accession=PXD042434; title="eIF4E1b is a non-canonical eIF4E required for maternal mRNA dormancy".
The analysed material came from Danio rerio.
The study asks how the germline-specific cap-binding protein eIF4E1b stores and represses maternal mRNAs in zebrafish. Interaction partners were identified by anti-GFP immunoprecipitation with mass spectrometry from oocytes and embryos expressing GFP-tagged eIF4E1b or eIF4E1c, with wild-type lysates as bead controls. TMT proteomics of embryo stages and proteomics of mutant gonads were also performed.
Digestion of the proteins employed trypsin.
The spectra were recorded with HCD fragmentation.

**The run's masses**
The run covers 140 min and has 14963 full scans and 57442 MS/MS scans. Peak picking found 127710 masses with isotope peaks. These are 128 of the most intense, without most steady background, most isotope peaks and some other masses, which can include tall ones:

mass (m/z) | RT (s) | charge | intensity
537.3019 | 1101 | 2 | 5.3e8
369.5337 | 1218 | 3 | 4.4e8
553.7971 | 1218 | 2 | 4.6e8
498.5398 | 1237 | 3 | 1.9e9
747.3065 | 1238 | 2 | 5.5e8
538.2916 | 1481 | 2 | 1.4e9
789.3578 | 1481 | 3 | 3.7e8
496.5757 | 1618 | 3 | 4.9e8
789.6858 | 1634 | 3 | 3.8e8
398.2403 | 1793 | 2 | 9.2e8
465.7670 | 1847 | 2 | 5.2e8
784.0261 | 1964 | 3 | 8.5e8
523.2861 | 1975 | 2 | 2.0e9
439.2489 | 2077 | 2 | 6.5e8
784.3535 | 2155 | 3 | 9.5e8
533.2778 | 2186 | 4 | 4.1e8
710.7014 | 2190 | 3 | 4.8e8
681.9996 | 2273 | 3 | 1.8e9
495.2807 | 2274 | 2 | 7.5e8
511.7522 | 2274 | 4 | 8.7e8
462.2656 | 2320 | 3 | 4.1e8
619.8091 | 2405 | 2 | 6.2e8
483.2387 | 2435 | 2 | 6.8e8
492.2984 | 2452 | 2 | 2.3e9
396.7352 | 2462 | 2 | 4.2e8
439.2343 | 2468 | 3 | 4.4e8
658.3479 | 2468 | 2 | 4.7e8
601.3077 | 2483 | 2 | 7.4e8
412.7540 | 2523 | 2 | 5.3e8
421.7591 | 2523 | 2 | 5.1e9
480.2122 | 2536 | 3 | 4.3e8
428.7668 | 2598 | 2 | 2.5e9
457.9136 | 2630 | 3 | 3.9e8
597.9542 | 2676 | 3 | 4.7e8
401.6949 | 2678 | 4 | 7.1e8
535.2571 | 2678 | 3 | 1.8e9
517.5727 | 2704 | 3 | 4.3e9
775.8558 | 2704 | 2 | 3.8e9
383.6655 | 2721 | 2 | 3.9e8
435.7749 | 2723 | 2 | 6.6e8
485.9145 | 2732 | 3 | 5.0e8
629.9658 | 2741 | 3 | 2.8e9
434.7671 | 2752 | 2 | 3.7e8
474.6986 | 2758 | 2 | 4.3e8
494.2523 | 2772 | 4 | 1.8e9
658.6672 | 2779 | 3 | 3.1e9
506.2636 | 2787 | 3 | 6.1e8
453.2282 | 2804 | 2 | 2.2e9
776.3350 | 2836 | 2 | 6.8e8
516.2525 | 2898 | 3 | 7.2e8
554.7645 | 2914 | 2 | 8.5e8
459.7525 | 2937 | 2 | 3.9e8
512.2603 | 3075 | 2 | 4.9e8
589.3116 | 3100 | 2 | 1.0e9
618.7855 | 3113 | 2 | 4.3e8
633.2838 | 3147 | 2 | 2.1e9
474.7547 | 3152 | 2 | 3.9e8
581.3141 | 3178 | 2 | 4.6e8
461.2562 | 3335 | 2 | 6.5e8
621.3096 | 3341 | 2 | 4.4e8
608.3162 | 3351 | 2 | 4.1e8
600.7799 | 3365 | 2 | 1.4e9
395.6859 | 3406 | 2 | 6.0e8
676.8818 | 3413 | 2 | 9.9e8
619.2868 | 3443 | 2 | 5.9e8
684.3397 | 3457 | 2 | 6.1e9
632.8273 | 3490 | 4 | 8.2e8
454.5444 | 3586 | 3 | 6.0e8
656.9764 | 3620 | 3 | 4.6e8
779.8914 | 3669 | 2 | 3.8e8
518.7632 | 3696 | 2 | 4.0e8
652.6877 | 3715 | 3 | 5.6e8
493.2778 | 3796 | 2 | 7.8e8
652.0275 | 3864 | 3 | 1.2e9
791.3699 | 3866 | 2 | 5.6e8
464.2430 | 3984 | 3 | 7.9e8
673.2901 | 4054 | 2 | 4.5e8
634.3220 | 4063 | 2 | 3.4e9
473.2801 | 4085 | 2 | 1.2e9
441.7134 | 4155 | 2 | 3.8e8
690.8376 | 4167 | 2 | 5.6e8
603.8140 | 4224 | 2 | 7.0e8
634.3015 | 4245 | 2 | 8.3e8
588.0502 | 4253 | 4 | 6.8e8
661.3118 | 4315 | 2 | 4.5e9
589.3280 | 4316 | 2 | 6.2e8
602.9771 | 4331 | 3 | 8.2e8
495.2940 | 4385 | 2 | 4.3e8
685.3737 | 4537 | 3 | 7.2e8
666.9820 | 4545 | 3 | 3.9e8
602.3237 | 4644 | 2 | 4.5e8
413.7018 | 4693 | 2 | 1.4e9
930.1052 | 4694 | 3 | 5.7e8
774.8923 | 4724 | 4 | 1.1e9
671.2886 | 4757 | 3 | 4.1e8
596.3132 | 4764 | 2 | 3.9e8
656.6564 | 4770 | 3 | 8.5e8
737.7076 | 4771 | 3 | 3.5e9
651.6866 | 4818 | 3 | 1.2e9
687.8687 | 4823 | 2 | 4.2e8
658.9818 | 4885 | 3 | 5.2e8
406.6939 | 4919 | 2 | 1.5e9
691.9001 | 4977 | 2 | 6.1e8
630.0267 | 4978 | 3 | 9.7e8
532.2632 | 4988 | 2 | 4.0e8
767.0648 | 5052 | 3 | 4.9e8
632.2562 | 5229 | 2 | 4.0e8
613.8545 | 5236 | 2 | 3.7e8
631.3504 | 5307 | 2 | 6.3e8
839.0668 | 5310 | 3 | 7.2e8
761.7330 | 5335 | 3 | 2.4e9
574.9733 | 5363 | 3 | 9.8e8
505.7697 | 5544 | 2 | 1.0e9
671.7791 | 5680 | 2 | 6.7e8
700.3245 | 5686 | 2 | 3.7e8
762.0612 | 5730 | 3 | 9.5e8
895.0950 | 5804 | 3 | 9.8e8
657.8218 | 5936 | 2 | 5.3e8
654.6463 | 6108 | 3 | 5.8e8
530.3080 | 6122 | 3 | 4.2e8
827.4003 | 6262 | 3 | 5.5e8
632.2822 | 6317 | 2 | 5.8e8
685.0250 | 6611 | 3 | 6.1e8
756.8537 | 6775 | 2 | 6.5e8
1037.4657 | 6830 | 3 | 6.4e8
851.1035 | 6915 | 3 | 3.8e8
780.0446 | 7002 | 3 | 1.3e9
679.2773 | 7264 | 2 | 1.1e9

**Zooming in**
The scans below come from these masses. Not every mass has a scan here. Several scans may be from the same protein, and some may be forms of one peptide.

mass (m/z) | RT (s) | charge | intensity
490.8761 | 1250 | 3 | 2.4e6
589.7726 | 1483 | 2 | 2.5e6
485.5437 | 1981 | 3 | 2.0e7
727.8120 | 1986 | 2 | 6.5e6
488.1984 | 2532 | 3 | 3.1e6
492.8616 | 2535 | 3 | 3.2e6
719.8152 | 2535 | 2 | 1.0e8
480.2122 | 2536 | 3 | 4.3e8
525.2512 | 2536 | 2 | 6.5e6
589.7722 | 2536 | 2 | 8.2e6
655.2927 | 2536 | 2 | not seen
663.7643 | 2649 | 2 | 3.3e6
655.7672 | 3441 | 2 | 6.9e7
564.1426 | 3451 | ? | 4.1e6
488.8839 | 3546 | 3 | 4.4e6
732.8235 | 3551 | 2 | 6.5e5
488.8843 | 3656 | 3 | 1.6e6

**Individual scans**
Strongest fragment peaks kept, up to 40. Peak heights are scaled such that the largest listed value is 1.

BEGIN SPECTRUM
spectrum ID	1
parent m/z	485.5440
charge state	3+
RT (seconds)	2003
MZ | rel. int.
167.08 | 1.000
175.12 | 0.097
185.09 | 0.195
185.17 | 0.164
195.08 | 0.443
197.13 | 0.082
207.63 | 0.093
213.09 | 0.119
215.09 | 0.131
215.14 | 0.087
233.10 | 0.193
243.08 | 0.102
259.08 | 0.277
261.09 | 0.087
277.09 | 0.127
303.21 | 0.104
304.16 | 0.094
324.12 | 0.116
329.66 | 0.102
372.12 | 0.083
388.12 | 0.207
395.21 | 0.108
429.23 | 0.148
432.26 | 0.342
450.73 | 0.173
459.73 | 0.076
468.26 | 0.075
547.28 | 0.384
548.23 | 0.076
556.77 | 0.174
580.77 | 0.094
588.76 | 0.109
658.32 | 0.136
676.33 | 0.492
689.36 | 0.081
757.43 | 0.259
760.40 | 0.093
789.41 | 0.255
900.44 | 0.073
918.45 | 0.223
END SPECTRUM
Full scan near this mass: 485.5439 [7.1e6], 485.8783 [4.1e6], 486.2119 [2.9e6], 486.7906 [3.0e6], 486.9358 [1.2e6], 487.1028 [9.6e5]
Proposed sequence: EM(ox)EMELEDERK
Probability correct: 0.90
Other contenders: EMEM(ox)ELEDERK [0.10]
Protein: Myosin-9 isoform X1 (myh9b, A0AC58J082)
Ions assigned (top candidate): y2+ +RK = 303.21, y3+ +E = 432.26, y4+ +D = 547.28, y5+ +E = 676.33, y6+ +L = 789.41, y6++ = 395.21, y7+ +E = 918.45, y7++ = 459.73, b2+ +EM(ox) = 277.09, y3-H2O++ = 207.63, y5-H2O+ = 658.32, y5-H2O++ = 329.66, y7-H2O+ = 900.44, y7-H2O++ = 450.73, y9-H2O++ = 580.77, b2-CH4SO+ = 213.09, b2-H2O+ = 259.08, b3-H2O+ = 388.12, internal-EM-CO = 233.10, internal-EM-H2O = 243.08, internal-EM = 261.09

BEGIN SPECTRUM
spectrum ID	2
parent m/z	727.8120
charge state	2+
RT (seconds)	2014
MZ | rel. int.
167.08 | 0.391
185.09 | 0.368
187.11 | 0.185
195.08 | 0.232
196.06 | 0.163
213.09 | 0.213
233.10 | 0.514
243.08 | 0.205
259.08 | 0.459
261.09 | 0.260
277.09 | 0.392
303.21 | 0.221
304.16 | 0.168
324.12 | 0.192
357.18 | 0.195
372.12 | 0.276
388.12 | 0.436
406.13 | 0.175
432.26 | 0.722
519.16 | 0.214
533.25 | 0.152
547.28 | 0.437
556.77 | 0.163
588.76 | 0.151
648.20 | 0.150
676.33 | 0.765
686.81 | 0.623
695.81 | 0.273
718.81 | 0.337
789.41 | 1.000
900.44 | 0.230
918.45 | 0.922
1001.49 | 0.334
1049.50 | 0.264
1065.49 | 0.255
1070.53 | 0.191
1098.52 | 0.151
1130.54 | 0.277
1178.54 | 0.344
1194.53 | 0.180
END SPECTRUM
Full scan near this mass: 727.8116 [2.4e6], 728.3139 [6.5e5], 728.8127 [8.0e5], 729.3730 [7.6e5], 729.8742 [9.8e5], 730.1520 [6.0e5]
Same neutral mass as scan 1, at another charge and at about the same time. Shared peaks include scan 1's b2+, y2+, y3+, y4+, y5+, y6+ and y7+.
Proposed sequence: EM(ox)EMELEDERK
Probability correct: 0.90
Other contenders: EMEM(ox)ELEDERK [0.10]
Protein: Myosin-9 isoform X1 (myh9b, A0AC58J082)
Ions assigned (top candidate): y2+ +RK = 303.21, y3+ +E = 432.26, y4+ +D = 547.28, y5+ +E = 676.33, y6+ +L = 789.41, y7+ +E = 918.45, y8+ +M = 1049.50, y9+ +E = 1178.54, b2+ +EM(ox) = 277.09, b3+ +E = 406.13, y7-H2O+ = 900.44, b2-CH4SO+ = 213.09, b2-H2O+ = 259.08, b3-H2O+ = 388.12, b4-H2O+ = 519.16, b5-H2O+ = 648.20, precursor-CH4SO++ = 695.81, precursor-H2O++ = 718.81, internal-EM-CO = 233.10, internal-EM-H2O = 243.08, internal-EM = 261.09

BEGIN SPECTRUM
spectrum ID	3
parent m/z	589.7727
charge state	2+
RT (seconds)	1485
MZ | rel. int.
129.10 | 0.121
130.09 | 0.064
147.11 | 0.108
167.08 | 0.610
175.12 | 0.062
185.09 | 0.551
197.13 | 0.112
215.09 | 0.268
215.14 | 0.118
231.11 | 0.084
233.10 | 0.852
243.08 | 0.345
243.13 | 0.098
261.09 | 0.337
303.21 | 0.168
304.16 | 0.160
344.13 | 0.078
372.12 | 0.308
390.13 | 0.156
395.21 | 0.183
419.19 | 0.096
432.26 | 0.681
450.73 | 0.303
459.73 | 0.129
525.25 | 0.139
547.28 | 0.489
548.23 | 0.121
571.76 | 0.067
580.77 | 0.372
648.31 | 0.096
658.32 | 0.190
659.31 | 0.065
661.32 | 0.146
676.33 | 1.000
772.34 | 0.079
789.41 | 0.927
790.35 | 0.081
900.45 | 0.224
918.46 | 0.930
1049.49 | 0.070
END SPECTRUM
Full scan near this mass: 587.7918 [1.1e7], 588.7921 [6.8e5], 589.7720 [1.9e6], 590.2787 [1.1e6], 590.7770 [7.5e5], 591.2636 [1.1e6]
Compared with scan 2, this peptide measures about 276.08 Da lighter. Shared peaks include scan 2's y2+, y3+, y4+, y5+, y6+, y7+ and y8+.
Proposed sequence: EMELEDERK
Probability correct: 0.99
Protein: Myosin-9 isoform X1 (myh9b, A0AC58J082)
Ions assigned: y1+ +K = 147.11, y2+ +R = 303.21, y3+ +E = 432.26, y4+ +D = 547.28, y5+ +E = 676.33, y6+ +L = 789.41, y6++ = 395.21, y7+ +E = 918.46, y7++ = 459.73, y8+ +M = 1049.49, y8++ = 525.25, b2+ +EM = 261.09, b3+ +E = 390.13, y1-H2O+ = 129.10, y1-NH3+ = 130.09, y5-H2O+ = 658.32, y7-H2O+ = 900.45, y7-H2O++ = 450.73, b2-H2O+ = 243.08, b3-H2O+ = 372.12, a2+ = 233.10, precursor-H2O++ = 580.77, internal-EL-CO = 215.14, internal-EL = 243.13

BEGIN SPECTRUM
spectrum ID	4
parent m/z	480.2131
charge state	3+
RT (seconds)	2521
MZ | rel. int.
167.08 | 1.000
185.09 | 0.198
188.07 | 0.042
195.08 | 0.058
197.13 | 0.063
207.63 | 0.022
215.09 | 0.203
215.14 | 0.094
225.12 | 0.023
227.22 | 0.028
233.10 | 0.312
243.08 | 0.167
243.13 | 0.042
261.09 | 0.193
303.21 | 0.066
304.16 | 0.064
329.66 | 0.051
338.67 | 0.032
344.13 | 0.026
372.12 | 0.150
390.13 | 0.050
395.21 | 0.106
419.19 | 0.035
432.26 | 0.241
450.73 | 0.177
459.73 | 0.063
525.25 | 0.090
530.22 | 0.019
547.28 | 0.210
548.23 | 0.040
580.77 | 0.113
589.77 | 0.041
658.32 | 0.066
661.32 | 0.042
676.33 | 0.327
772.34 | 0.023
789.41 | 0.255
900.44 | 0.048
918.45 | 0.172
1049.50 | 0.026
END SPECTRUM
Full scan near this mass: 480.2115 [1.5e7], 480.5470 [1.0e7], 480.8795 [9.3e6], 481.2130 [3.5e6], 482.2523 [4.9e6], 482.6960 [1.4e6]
Against scan 2, the neutral mass is about 15.99 Da lighter. Shared peaks include that scan's y2+, y3+, y4+, y5+, y6+, y7+ and y8+. Shifted by that mass: scan 2's b2+ to 261.09, b3+ to 390.13.
Proposed sequence: EMEMELEDERK
Probability correct: 0.99
Protein: Myosin-9 isoform X1 (myh9b, A0AC58J082)
Ions assigned: y2+ +RK = 303.21, y3+ +E = 432.26, y4+ +D = 547.28, y5+ +E = 676.33, y5++ = 338.67, y6+ +L = 789.41, y6++ = 395.21, y7+ +E = 918.45, y7++ = 459.73, y8+ +M = 1049.50, y8++ = 525.25, y9++ +E = 589.77, b2+ +EM = 261.09, b3+ +E = 390.13, y3-H2O++ = 207.63, y5-H2O+ = 658.32, y5-H2O++ = 329.66, y7-H2O+ = 900.44, y7-H2O++ = 450.73, y9-H2O++ = 580.77, b2-H2O+ = 243.08, b3-H2O+ = 372.12, a2+ = 233.10, internal-EL-CO = 215.14, internal-EL-H2O = 225.12, internal-EL = 243.13, internal-EDER = 530.22

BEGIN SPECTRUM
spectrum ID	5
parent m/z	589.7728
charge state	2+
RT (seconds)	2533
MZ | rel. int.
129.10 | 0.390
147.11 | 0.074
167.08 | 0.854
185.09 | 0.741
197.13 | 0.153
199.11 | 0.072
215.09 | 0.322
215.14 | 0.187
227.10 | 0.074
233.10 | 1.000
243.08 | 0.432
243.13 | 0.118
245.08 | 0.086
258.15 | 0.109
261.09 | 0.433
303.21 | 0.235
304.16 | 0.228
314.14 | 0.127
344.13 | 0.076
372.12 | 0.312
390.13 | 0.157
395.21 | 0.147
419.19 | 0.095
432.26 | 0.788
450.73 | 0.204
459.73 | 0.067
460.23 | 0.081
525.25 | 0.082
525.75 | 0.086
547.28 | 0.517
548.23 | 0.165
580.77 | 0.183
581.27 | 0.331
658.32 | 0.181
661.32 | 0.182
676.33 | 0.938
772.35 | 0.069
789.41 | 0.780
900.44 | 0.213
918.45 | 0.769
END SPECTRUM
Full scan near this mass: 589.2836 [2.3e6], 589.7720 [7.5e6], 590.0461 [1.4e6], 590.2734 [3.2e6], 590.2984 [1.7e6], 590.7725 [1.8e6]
The same precursor as scan 3, but 17 min later. Recurring here: that scan's y3+, y4+, y5+, y6+, y6++, y7+, y7++ and y8++.
Proposed sequence: EMELEDERK
Probability correct: 0.99
Protein: Myosin-9 isoform X1 (myh9b, A0AC58J082)
Ions assigned: y1+ +K = 147.11, y2+ +R = 303.21, y3+ +E = 432.26, y4+ +D = 547.28, y5+ +E = 676.33, y6+ +L = 789.41, y6++ = 395.21, y7+ +E = 918.45, y7++ = 459.73, y8++ +M = 525.25, b2+ +EM = 261.09, b3+ +E = 390.13, y1-H2O+ = 129.10, y5-H2O+ = 658.32, y7-H2O+ = 900.44, y7-H2O++ = 450.73, b2-H2O+ = 243.08, b3-H2O+ = 372.12, a2+ = 233.10, precursor-H2O++ = 580.77, internal-EL-CO = 215.14, internal-EL = 243.13, internal-ED = 245.08, y8++ 13C = 525.75

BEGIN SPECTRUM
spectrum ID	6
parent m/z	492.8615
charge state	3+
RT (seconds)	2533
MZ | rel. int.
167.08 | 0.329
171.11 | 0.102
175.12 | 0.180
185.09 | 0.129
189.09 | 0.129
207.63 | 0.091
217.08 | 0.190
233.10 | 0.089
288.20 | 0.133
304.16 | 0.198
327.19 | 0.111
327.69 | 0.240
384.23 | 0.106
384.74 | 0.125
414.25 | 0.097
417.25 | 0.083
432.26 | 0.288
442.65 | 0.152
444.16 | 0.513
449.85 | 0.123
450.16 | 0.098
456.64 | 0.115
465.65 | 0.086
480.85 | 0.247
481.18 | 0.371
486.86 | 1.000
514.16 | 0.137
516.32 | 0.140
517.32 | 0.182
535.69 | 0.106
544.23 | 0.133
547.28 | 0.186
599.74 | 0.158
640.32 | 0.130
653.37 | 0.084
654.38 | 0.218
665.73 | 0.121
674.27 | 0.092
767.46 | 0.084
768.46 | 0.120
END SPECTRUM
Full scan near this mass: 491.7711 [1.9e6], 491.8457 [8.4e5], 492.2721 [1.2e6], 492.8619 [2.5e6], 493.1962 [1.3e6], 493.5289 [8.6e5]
Compared with scan 4, the neutral mass is about 37.95 Da heavier. Shared peaks include that scan's y3+ and y4+. Shifted by that mass, divided by the ion's charge: that scan's y8++ to 544.23.
Proposed sequence: EMEMELEDERK and a calcium ion in place of two protons (+37.947 Da), position not fixed by the fragments
Probability correct: 0.90
Protein: Myosin-9 isoform X1 (myh9b, A0AC58J082)
Ions assigned: y3+ +ERK = 432.26, y4+ +D = 547.28, y8++ = 544.23, y10++ +ME = 674.27, y10+++ = 449.85, b10++ = 665.73, y3-H2O+ = 414.25, y3-H2O++ = 207.63, y9-H2O++ = 599.74, a2+ = 233.10, precursor-H2O+++ = 486.86

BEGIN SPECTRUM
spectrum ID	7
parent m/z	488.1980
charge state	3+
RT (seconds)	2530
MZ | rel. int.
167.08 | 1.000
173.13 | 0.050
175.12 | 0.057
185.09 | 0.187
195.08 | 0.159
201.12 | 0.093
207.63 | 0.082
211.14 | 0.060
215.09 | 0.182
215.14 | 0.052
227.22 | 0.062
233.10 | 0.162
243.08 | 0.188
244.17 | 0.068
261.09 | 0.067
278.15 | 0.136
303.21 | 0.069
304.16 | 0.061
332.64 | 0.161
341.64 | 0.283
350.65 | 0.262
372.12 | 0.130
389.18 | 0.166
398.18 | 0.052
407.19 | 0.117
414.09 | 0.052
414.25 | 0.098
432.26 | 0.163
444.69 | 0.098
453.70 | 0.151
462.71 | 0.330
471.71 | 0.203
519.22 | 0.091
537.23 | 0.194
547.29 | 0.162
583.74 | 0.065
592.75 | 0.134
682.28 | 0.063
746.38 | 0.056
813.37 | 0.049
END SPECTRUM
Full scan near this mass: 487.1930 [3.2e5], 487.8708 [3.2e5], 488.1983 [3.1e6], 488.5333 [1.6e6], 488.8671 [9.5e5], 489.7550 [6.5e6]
Against scan 4, this peptide measures about 23.95 Da heavier. Recurring here: scan 4's b2+, y2+, y3+ and y4+. Moved by the same mass, divided by the ion's charge: scan 4's y5++ to 350.65, y6+ to 813.37, y6++ to 407.19, y7++ to 471.71, y8++ to 537.23.
Proposed sequence: EMEMELEDERK + an aluminium ion in place of three protons (+23.958 Da) (site open)
Probability correct: 0.90
Protein: Myosin-9 isoform X1 (myh9b, A0AC58J082)
Ions assigned: y2+ +RK = 303.21, y3+ +E = 432.26, y4+ +D = 547.29, y5++ +E(al) = 350.65, y6+ +L = 813.37, y6++ = 407.19, y7++ +E = 471.71, y8++ +M = 537.23, b2+ +EM = 261.09, y3-H2O+ = 414.25, y3-H2O++ = 207.63, y5-H2O+ = 682.28, y5-H2O++ = 341.64, y6-H2O++ = 398.18, y7-H2O++ = 462.71, y9-H2O++ = 592.75, b2-H2O+ = 243.08, b3-H2O+ = 372.12, a2+ = 233.10

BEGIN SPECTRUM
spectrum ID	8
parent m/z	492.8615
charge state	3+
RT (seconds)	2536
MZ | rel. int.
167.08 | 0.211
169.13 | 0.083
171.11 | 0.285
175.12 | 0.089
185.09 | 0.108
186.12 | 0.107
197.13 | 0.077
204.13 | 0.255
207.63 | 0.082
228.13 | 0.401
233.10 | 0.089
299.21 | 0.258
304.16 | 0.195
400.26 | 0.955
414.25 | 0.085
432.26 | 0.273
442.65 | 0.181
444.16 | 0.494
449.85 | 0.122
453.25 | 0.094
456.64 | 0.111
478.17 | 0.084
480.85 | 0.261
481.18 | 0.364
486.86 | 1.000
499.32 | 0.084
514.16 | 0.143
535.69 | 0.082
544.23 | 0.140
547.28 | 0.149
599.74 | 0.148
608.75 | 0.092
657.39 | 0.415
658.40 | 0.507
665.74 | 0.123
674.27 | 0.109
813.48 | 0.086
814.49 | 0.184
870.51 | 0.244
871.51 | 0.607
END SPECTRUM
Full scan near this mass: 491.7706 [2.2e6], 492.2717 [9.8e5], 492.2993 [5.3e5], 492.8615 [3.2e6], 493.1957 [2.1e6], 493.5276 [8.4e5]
The same precursor as scan 6 and at about the same time. The peaks in common include scan 6's b10++, y3+, y4+, y8++, y10++ and y10+++.
Proposed sequence: EMEMELEDERK with a calcium ion in place of two protons (+37.947 Da) (unlocalised)
Probability correct: 0.90
Protein: Myosin-9 isoform X1 (myh9b, A0AC58J082)
Ions assigned: y3+ +ERK = 432.26, y4+ +D = 547.28, y8++ = 544.23, y9++ +E = 608.75, y10++ +M = 674.27, y10+++ = 449.85, b10++ = 665.74, y3-H2O+ = 414.25, y3-H2O++ = 207.63, y9-H2O++ = 599.74, a2+ = 233.10, precursor-H2O+++ = 486.86

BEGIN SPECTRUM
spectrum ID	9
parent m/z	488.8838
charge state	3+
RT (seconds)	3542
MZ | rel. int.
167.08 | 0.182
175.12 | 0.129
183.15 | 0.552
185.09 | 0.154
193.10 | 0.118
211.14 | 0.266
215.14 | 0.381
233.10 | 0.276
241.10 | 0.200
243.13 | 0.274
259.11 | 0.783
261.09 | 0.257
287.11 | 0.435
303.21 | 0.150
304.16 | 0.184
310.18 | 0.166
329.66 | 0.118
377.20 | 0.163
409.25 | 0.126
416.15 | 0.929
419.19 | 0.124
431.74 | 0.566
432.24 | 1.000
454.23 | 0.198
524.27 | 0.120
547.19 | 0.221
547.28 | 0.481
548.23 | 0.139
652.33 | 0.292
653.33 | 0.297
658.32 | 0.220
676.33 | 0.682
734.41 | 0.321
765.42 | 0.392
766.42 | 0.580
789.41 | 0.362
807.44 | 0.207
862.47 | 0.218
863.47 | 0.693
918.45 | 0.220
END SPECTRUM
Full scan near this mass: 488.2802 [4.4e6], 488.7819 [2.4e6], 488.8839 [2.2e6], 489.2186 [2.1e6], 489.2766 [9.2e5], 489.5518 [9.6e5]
Against scan 4, the neutral mass is about 26.01 Da heavier. Shared peaks include scan 4's y2+, y4+, y5+, y6+ and y7+. Moved by the same mass: that scan's b2+ to 287.11, b3+ to 416.15.
Proposed sequence: (+26)-EMEMELEDERK
Probability correct: 0.85
Protein: Myosin-9 isoform X1 (myh9b, A0AC58J082)
Ions assigned: y2+ +RK = 303.21, y4+ +DE = 547.28, y5+ +E = 676.33, y6+ +L = 789.41, y7+ +E = 918.45, b2+ +(+26)-EM = 287.11, b3+ +E = 416.15, b4+ +M = 547.19, y5-H2O+ = 658.32, y5-H2O++ = 329.66, a2+ = 259.11

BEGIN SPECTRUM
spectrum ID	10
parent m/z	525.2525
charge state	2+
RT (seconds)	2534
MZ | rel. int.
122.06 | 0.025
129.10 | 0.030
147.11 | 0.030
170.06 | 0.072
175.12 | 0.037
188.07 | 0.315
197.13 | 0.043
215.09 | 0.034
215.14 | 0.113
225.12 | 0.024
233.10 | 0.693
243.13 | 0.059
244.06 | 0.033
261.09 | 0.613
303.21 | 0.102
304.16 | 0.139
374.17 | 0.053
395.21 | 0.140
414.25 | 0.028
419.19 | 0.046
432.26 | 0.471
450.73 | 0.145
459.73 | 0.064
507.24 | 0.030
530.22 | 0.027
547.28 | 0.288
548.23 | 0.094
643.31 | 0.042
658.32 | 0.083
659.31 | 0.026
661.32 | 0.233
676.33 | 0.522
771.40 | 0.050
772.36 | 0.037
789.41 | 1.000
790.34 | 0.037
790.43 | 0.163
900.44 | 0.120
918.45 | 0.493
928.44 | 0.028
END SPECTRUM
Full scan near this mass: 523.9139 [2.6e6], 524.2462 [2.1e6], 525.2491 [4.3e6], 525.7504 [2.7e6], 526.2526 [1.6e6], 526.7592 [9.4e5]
Compared with scan 3, the neutral mass is about 129.04 Da lighter. The peaks in common include scan 3's y2+, y3+, y4+, y5+, y6+, y6++, y7+ and y7++. Shifted by that mass: scan 3's b3+ to 261.09 (b2+ here).
Proposed sequence: MELEDERK
Probability correct: 0.99
Protein: Myosin-9 isoform X1 (myh9b, A0AC58J082)
Ions assigned: y1+ +K = 147.11, y2+ +R = 303.21, y3+ +E = 432.26, y4+ +D = 547.28, y5+ +E = 676.33, y6+ +L = 789.41, y6++ = 395.21, y7+ +E = 918.45, y7++ = 459.73, b2+ +ME = 261.09, b3+ +L = 374.17, y1-H2O+ = 129.10, y3-H2O+ = 414.25, y5-H2O+ = 658.32, y5-NH3+ = 659.31, y6-H2O+ = 771.40, y7-H2O+ = 900.44, y7-H2O++ = 450.73, a2+ = 233.10, internal-EL-CO = 215.14, internal-EL-H2O = 225.12, internal-EL = 243.13, internal-EDER = 530.22

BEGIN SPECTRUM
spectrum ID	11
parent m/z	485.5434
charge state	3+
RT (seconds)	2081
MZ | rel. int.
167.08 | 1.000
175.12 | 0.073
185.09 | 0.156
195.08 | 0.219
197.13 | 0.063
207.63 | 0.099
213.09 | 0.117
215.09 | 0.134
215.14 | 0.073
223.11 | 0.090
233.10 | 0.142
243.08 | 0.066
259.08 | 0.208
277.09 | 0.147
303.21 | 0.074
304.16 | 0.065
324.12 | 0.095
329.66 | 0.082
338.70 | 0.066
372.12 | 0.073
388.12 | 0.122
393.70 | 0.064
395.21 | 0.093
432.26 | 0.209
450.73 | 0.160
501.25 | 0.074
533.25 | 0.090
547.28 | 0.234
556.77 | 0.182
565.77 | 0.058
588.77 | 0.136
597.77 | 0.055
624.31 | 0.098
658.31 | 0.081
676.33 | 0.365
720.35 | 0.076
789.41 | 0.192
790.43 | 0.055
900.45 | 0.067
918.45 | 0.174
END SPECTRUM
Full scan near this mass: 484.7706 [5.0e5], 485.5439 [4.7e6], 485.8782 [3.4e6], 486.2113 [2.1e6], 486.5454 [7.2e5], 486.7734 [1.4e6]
The same neutral mass as scan 2, in a different charge state. A modification may sit on another residue here, which would move the fragments between the two sites. The peaks in common include that scan's y2+, y3+, y4+, y5+, y6+ and y7+.
Proposed sequence: EMEM(ox)ELEDERK
Probability correct: 0.85
Other contenders: EM(ox)EMELEDERK [0.15]
Protein: Myosin-9 isoform X1 (myh9b, A0AC58J082)
Ions assigned (top candidate): y2+ +RK = 303.21, y3+ +E = 432.26, y4+ +D = 547.28, y5+ +E = 676.33, y6+ +L = 789.41, y6++ = 395.21, y7+ +E = 918.45, y8++ +M(ox) = 533.25, y9++ +E = 597.77, y3-H2O++ = 207.63, y5-H2O+ = 658.31, y5-H2O++ = 329.66, y7-H2O+ = 900.45, y7-H2O++ = 450.73, y8-CH4SO++ = 501.25, y9-CH4SO++ = 565.77, y9-H2O++ = 588.77, b2-H2O+ = 243.08, b3-H2O+ = 372.12, a2+ = 233.10, internal-EM(ox)-H2O = 259.08, internal-EM(ox) = 277.09

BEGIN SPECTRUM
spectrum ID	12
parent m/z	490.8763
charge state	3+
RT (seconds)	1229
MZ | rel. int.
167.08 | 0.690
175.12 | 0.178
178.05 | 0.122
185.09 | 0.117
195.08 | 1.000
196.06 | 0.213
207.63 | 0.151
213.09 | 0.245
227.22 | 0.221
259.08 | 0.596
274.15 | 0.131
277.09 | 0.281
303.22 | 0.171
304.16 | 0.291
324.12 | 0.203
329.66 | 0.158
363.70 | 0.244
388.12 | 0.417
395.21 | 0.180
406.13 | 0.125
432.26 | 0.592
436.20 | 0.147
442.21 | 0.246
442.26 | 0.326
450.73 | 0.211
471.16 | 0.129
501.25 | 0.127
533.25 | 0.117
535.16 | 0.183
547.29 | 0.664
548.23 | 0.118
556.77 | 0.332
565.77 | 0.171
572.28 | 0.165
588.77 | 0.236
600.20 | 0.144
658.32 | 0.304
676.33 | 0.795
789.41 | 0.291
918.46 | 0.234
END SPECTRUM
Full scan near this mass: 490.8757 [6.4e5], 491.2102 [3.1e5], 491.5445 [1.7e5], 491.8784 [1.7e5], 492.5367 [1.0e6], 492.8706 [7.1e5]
Against scan 1, this peptide measures about 16.00 Da heavier. Shared peaks include that scan's b2+, y2+, y3+, y4+, y5+, y6+, y6++ and y7+.
Proposed sequence: EM(ox)EM(ox)ELEDERK
Probability correct: 0.99
Protein: Myosin-9 isoform X1 (myh9b, A0AC58J082)
Ions assigned: y2+ +RK = 303.22, y3+ +E = 432.26, y4+ +D = 547.29, y4++ = 274.15, y5+ +E = 676.33, y6+ +L = 789.41, y6++ = 395.21, y7+ +E = 918.46, y8++ +M(ox) = 533.25, b2+ +EM(ox) = 277.09, b3+ +E = 406.13, y3-H2O++ = 207.63, y5-H2O+ = 658.32, y5-H2O++ = 329.66, y7-H2O++ = 450.73, y8-CH4SO++ = 501.25, y9-H2O++ = 588.77, b2-CH4SO+ = 213.09, b2-H2O+ = 259.08, b3-H2O+ = 388.12, b4-H2O+ = 535.16

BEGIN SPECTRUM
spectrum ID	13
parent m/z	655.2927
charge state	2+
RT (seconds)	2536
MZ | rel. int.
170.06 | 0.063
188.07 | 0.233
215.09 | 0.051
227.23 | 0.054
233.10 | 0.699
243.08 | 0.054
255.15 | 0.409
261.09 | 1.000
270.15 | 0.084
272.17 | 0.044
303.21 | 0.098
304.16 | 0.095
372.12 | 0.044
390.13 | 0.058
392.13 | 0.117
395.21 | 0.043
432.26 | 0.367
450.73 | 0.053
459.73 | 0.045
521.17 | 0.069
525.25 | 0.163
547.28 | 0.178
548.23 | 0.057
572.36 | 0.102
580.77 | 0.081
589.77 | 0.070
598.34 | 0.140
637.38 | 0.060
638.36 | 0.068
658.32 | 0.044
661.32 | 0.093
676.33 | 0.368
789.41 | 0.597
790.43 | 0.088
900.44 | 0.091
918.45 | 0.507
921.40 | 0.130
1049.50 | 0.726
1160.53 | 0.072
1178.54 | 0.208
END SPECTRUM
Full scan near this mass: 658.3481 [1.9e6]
Against scan 4, the neutral mass is about 129.05 Da lighter. The peaks in common include scan 4's y5+, y6+, y6++, y7+, y7++, y8+, y8++ and y9++. Moved by the same mass: that scan's b3+ to 261.09 (b2+ here).
Proposed sequence: MEMELEDERK
Probability correct: 0.99
Protein: Myosin-9 isoform X1 (myh9b, A0AC58J082)
Ions assigned: y2+ +RK = 303.21, y3+ +E = 432.26, y4+ +D = 547.28, y5+ +E = 676.33, y6+ +L = 789.41, y6++ = 395.21, y7+ +E = 918.45, y7++ = 459.73, y8+ +M = 1049.50, y8++ = 525.25, y9+ +E = 1178.54, y9++ = 589.77, b2+ +ME = 261.09, b3+ +M = 392.13, b4+ +E = 521.17, y5-H2O+ = 658.32, y7-H2O+ = 900.44, y7-H2O++ = 450.73, y9-H2O+ = 1160.53, y9-H2O++ = 580.77, b2-H2O+ = 243.08, a2+ = 233.10, internal-EME-H2O = 372.12, internal-EME = 390.13

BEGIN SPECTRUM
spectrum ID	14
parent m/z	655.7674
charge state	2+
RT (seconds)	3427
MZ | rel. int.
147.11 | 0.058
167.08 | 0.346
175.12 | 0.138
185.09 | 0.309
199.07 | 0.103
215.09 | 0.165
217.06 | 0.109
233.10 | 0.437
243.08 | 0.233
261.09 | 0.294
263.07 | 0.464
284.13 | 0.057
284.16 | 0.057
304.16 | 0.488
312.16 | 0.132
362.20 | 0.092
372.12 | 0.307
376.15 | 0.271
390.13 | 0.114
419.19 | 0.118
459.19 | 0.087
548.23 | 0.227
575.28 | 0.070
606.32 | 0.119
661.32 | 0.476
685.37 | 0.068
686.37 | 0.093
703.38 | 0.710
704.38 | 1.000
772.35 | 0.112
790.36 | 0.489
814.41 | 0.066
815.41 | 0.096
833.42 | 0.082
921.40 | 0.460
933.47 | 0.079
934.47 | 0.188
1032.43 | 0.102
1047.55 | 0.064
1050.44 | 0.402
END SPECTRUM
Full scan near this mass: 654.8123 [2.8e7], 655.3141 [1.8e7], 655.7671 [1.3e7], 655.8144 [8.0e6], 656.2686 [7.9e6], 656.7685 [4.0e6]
Relative to scan 4, the neutral mass is about 128.10 Da lighter. The peaks in common include scan 4's b2+ and b3+. Shifted by that mass: scan 4's y2+ to 175.12 (y1+ here), y3+ to 304.16 (y2+ here), y4+ to 419.19 (y3+ here), y5+ to 548.23 (y4+ here), y6+ to 661.32 (y5+ here).
Proposed sequence: EMEMELEDER
Probability correct: 0.99
Protein: Myosin-9 isoform X1 (myh9b, A0AC58J082)
Ions assigned: y1+ +R = 175.12, y2+ +E = 304.16, y3+ +D = 419.19, y4+ +E = 548.23, y5+ +L = 661.32, y6+ +E = 790.36, y7+ +M = 921.40, y8+ +E = 1050.44, b2+ +EM = 261.09, b3+ +E = 390.13, y6-H2O+ = 772.35, y8-H2O+ = 1032.43, b2-H2O+ = 243.08, b3-H2O+ = 372.12, a2+ = 233.10
Another precursor seems to contribute: M(ox)DLTEPPFSQK (2+, m/z 654.81): y1+ = 147.11, b2+ = 263.07, y3+ = 362.20, b3+ = 376.15, y5+ = 606.32, y6+ = 703.38, y8+ = 933.47

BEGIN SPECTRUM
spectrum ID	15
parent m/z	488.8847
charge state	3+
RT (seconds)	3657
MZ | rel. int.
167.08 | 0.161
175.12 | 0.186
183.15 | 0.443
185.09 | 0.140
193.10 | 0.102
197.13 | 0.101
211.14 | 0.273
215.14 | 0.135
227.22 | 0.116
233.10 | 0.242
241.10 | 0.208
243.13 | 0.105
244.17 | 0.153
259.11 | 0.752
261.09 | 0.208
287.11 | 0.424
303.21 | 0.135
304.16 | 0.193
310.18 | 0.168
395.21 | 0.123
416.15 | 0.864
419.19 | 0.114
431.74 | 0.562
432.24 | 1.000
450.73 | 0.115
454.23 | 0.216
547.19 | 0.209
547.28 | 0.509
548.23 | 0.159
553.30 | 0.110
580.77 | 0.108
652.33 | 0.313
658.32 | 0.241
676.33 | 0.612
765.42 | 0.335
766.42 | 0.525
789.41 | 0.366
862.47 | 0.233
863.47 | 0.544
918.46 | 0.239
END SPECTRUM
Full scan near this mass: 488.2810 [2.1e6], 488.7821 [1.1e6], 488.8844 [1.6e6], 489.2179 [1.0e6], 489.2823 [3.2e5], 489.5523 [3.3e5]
Same precursor as scan 9, but 2 min later. The peaks in common include that scan's b2+, b3+, b4+, y2+, y4+, y5+, y6+ and y7+.
Proposed sequence: (+26)-EMEMELEDERK
Probability correct: 0.90
Protein: Myosin-9 isoform X1 (myh9b, A0AC58J082)
Ions assigned: y2+ +RK = 303.21, y4+ +DE = 547.28, y5+ +E = 676.33, y6+ +L = 789.41, y6++ = 395.21, y7+ +E = 918.46, b2+ +(+26)-EM = 287.11, b3+ +E = 416.15, b4+ +M = 547.19, y5-H2O+ = 658.32, y7-H2O++ = 450.73, y9-H2O++ = 580.77, a2+ = 259.11, internal-EL-CO = 215.14, internal-ME-CO = 233.10, internal-EL = 243.13, internal-ME = 261.09

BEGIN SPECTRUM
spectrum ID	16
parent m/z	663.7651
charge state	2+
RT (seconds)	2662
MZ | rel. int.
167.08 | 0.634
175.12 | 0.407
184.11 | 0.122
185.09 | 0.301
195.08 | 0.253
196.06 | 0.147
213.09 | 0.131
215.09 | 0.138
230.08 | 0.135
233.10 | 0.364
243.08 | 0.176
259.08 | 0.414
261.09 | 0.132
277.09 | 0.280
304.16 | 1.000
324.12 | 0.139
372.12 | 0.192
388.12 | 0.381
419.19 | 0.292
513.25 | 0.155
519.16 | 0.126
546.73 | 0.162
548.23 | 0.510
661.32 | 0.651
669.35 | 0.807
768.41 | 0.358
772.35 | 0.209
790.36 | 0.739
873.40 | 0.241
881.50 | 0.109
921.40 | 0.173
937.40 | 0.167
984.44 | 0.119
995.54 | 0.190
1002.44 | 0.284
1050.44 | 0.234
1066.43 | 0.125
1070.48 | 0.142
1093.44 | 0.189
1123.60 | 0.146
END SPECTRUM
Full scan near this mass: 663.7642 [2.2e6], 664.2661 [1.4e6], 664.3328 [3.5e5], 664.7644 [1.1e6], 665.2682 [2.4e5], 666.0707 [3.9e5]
Relative to scan 14, this peptide measures about 16.00 Da heavier. The peaks in common include scan 14's y1+, y2+, y3+, y4+, y5+, y6+, y7+ and y8+. Moved by the same mass: scan 14's b2+ to 277.09.
Proposed sequence: EM(ox)EMELEDER
Probability correct: 0.55
Other contenders: EMEM(ox)ELEDER [0.40]
Protein: Myosin-9 isoform X1 (myh9b, A0AC58J082)
Ions assigned (top candidate): y1+ +R = 175.12, y2+ +E = 304.16, y3+ +D = 419.19, y4+ +E = 548.23, y5+ +L = 661.32, y6+ +E = 790.36, y7+ +M = 921.40, y8+ +E = 1050.44, b2+ +EM(ox) = 277.09, y6-H2O+ = 772.35, b2-CH4SO+ = 213.09, b2-H2O+ = 259.08, b3-H2O+ = 388.12, b4-H2O+ = 519.16, internal-EM-CO = 233.10, internal-EM-H2O = 243.08, internal-EM = 261.09

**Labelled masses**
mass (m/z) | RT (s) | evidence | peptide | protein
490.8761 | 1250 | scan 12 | EM(ox)EM(ox)ELEDERK | myh9b
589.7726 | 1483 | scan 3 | EMELEDERK | myh9b
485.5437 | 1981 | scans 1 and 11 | EM(ox)EMELEDERK (site uncertain) | myh9b
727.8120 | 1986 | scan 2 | EM(ox)EMELEDERK (site uncertain) | myh9b
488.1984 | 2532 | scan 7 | EMEMELEDERK, carrying an aluminium ion in place of three protons (+23.958 Da) at an undetermined site | myh9b
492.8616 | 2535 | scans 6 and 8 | EMEMELEDERK with a calcium ion in place of two protons (+37.947 Da); the site is not settled | myh9b
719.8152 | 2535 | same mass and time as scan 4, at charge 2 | EMEMELEDERK | myh9b
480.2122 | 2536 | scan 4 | EMEMELEDERK | myh9b
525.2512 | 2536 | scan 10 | MELEDERK | myh9b
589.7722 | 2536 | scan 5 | EMELEDERK | myh9b
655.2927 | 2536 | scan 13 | MEMELEDERK | myh9b
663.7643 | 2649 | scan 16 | EM(ox)EMELEDER (site uncertain) | myh9b
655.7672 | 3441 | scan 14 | EMEMELEDER | myh9b
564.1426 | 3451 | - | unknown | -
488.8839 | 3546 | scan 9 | (+26)-EMEMELEDERK | myh9b
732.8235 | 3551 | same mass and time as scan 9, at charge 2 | (+26)-EMEMELEDERK | myh9b
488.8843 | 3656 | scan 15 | (+26)-EMEMELEDERK | myh9b

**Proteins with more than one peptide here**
- Scans 1, 2, 3, 4, 5, 6, 7, 8, 9, 10, 11, 12, 13, 14, 15 and 16: 5 peptides of Myosin-9 isoform X1 (myh9b, A0AC58J082). These scans cover residues 1596-1606 of its 1960 residues.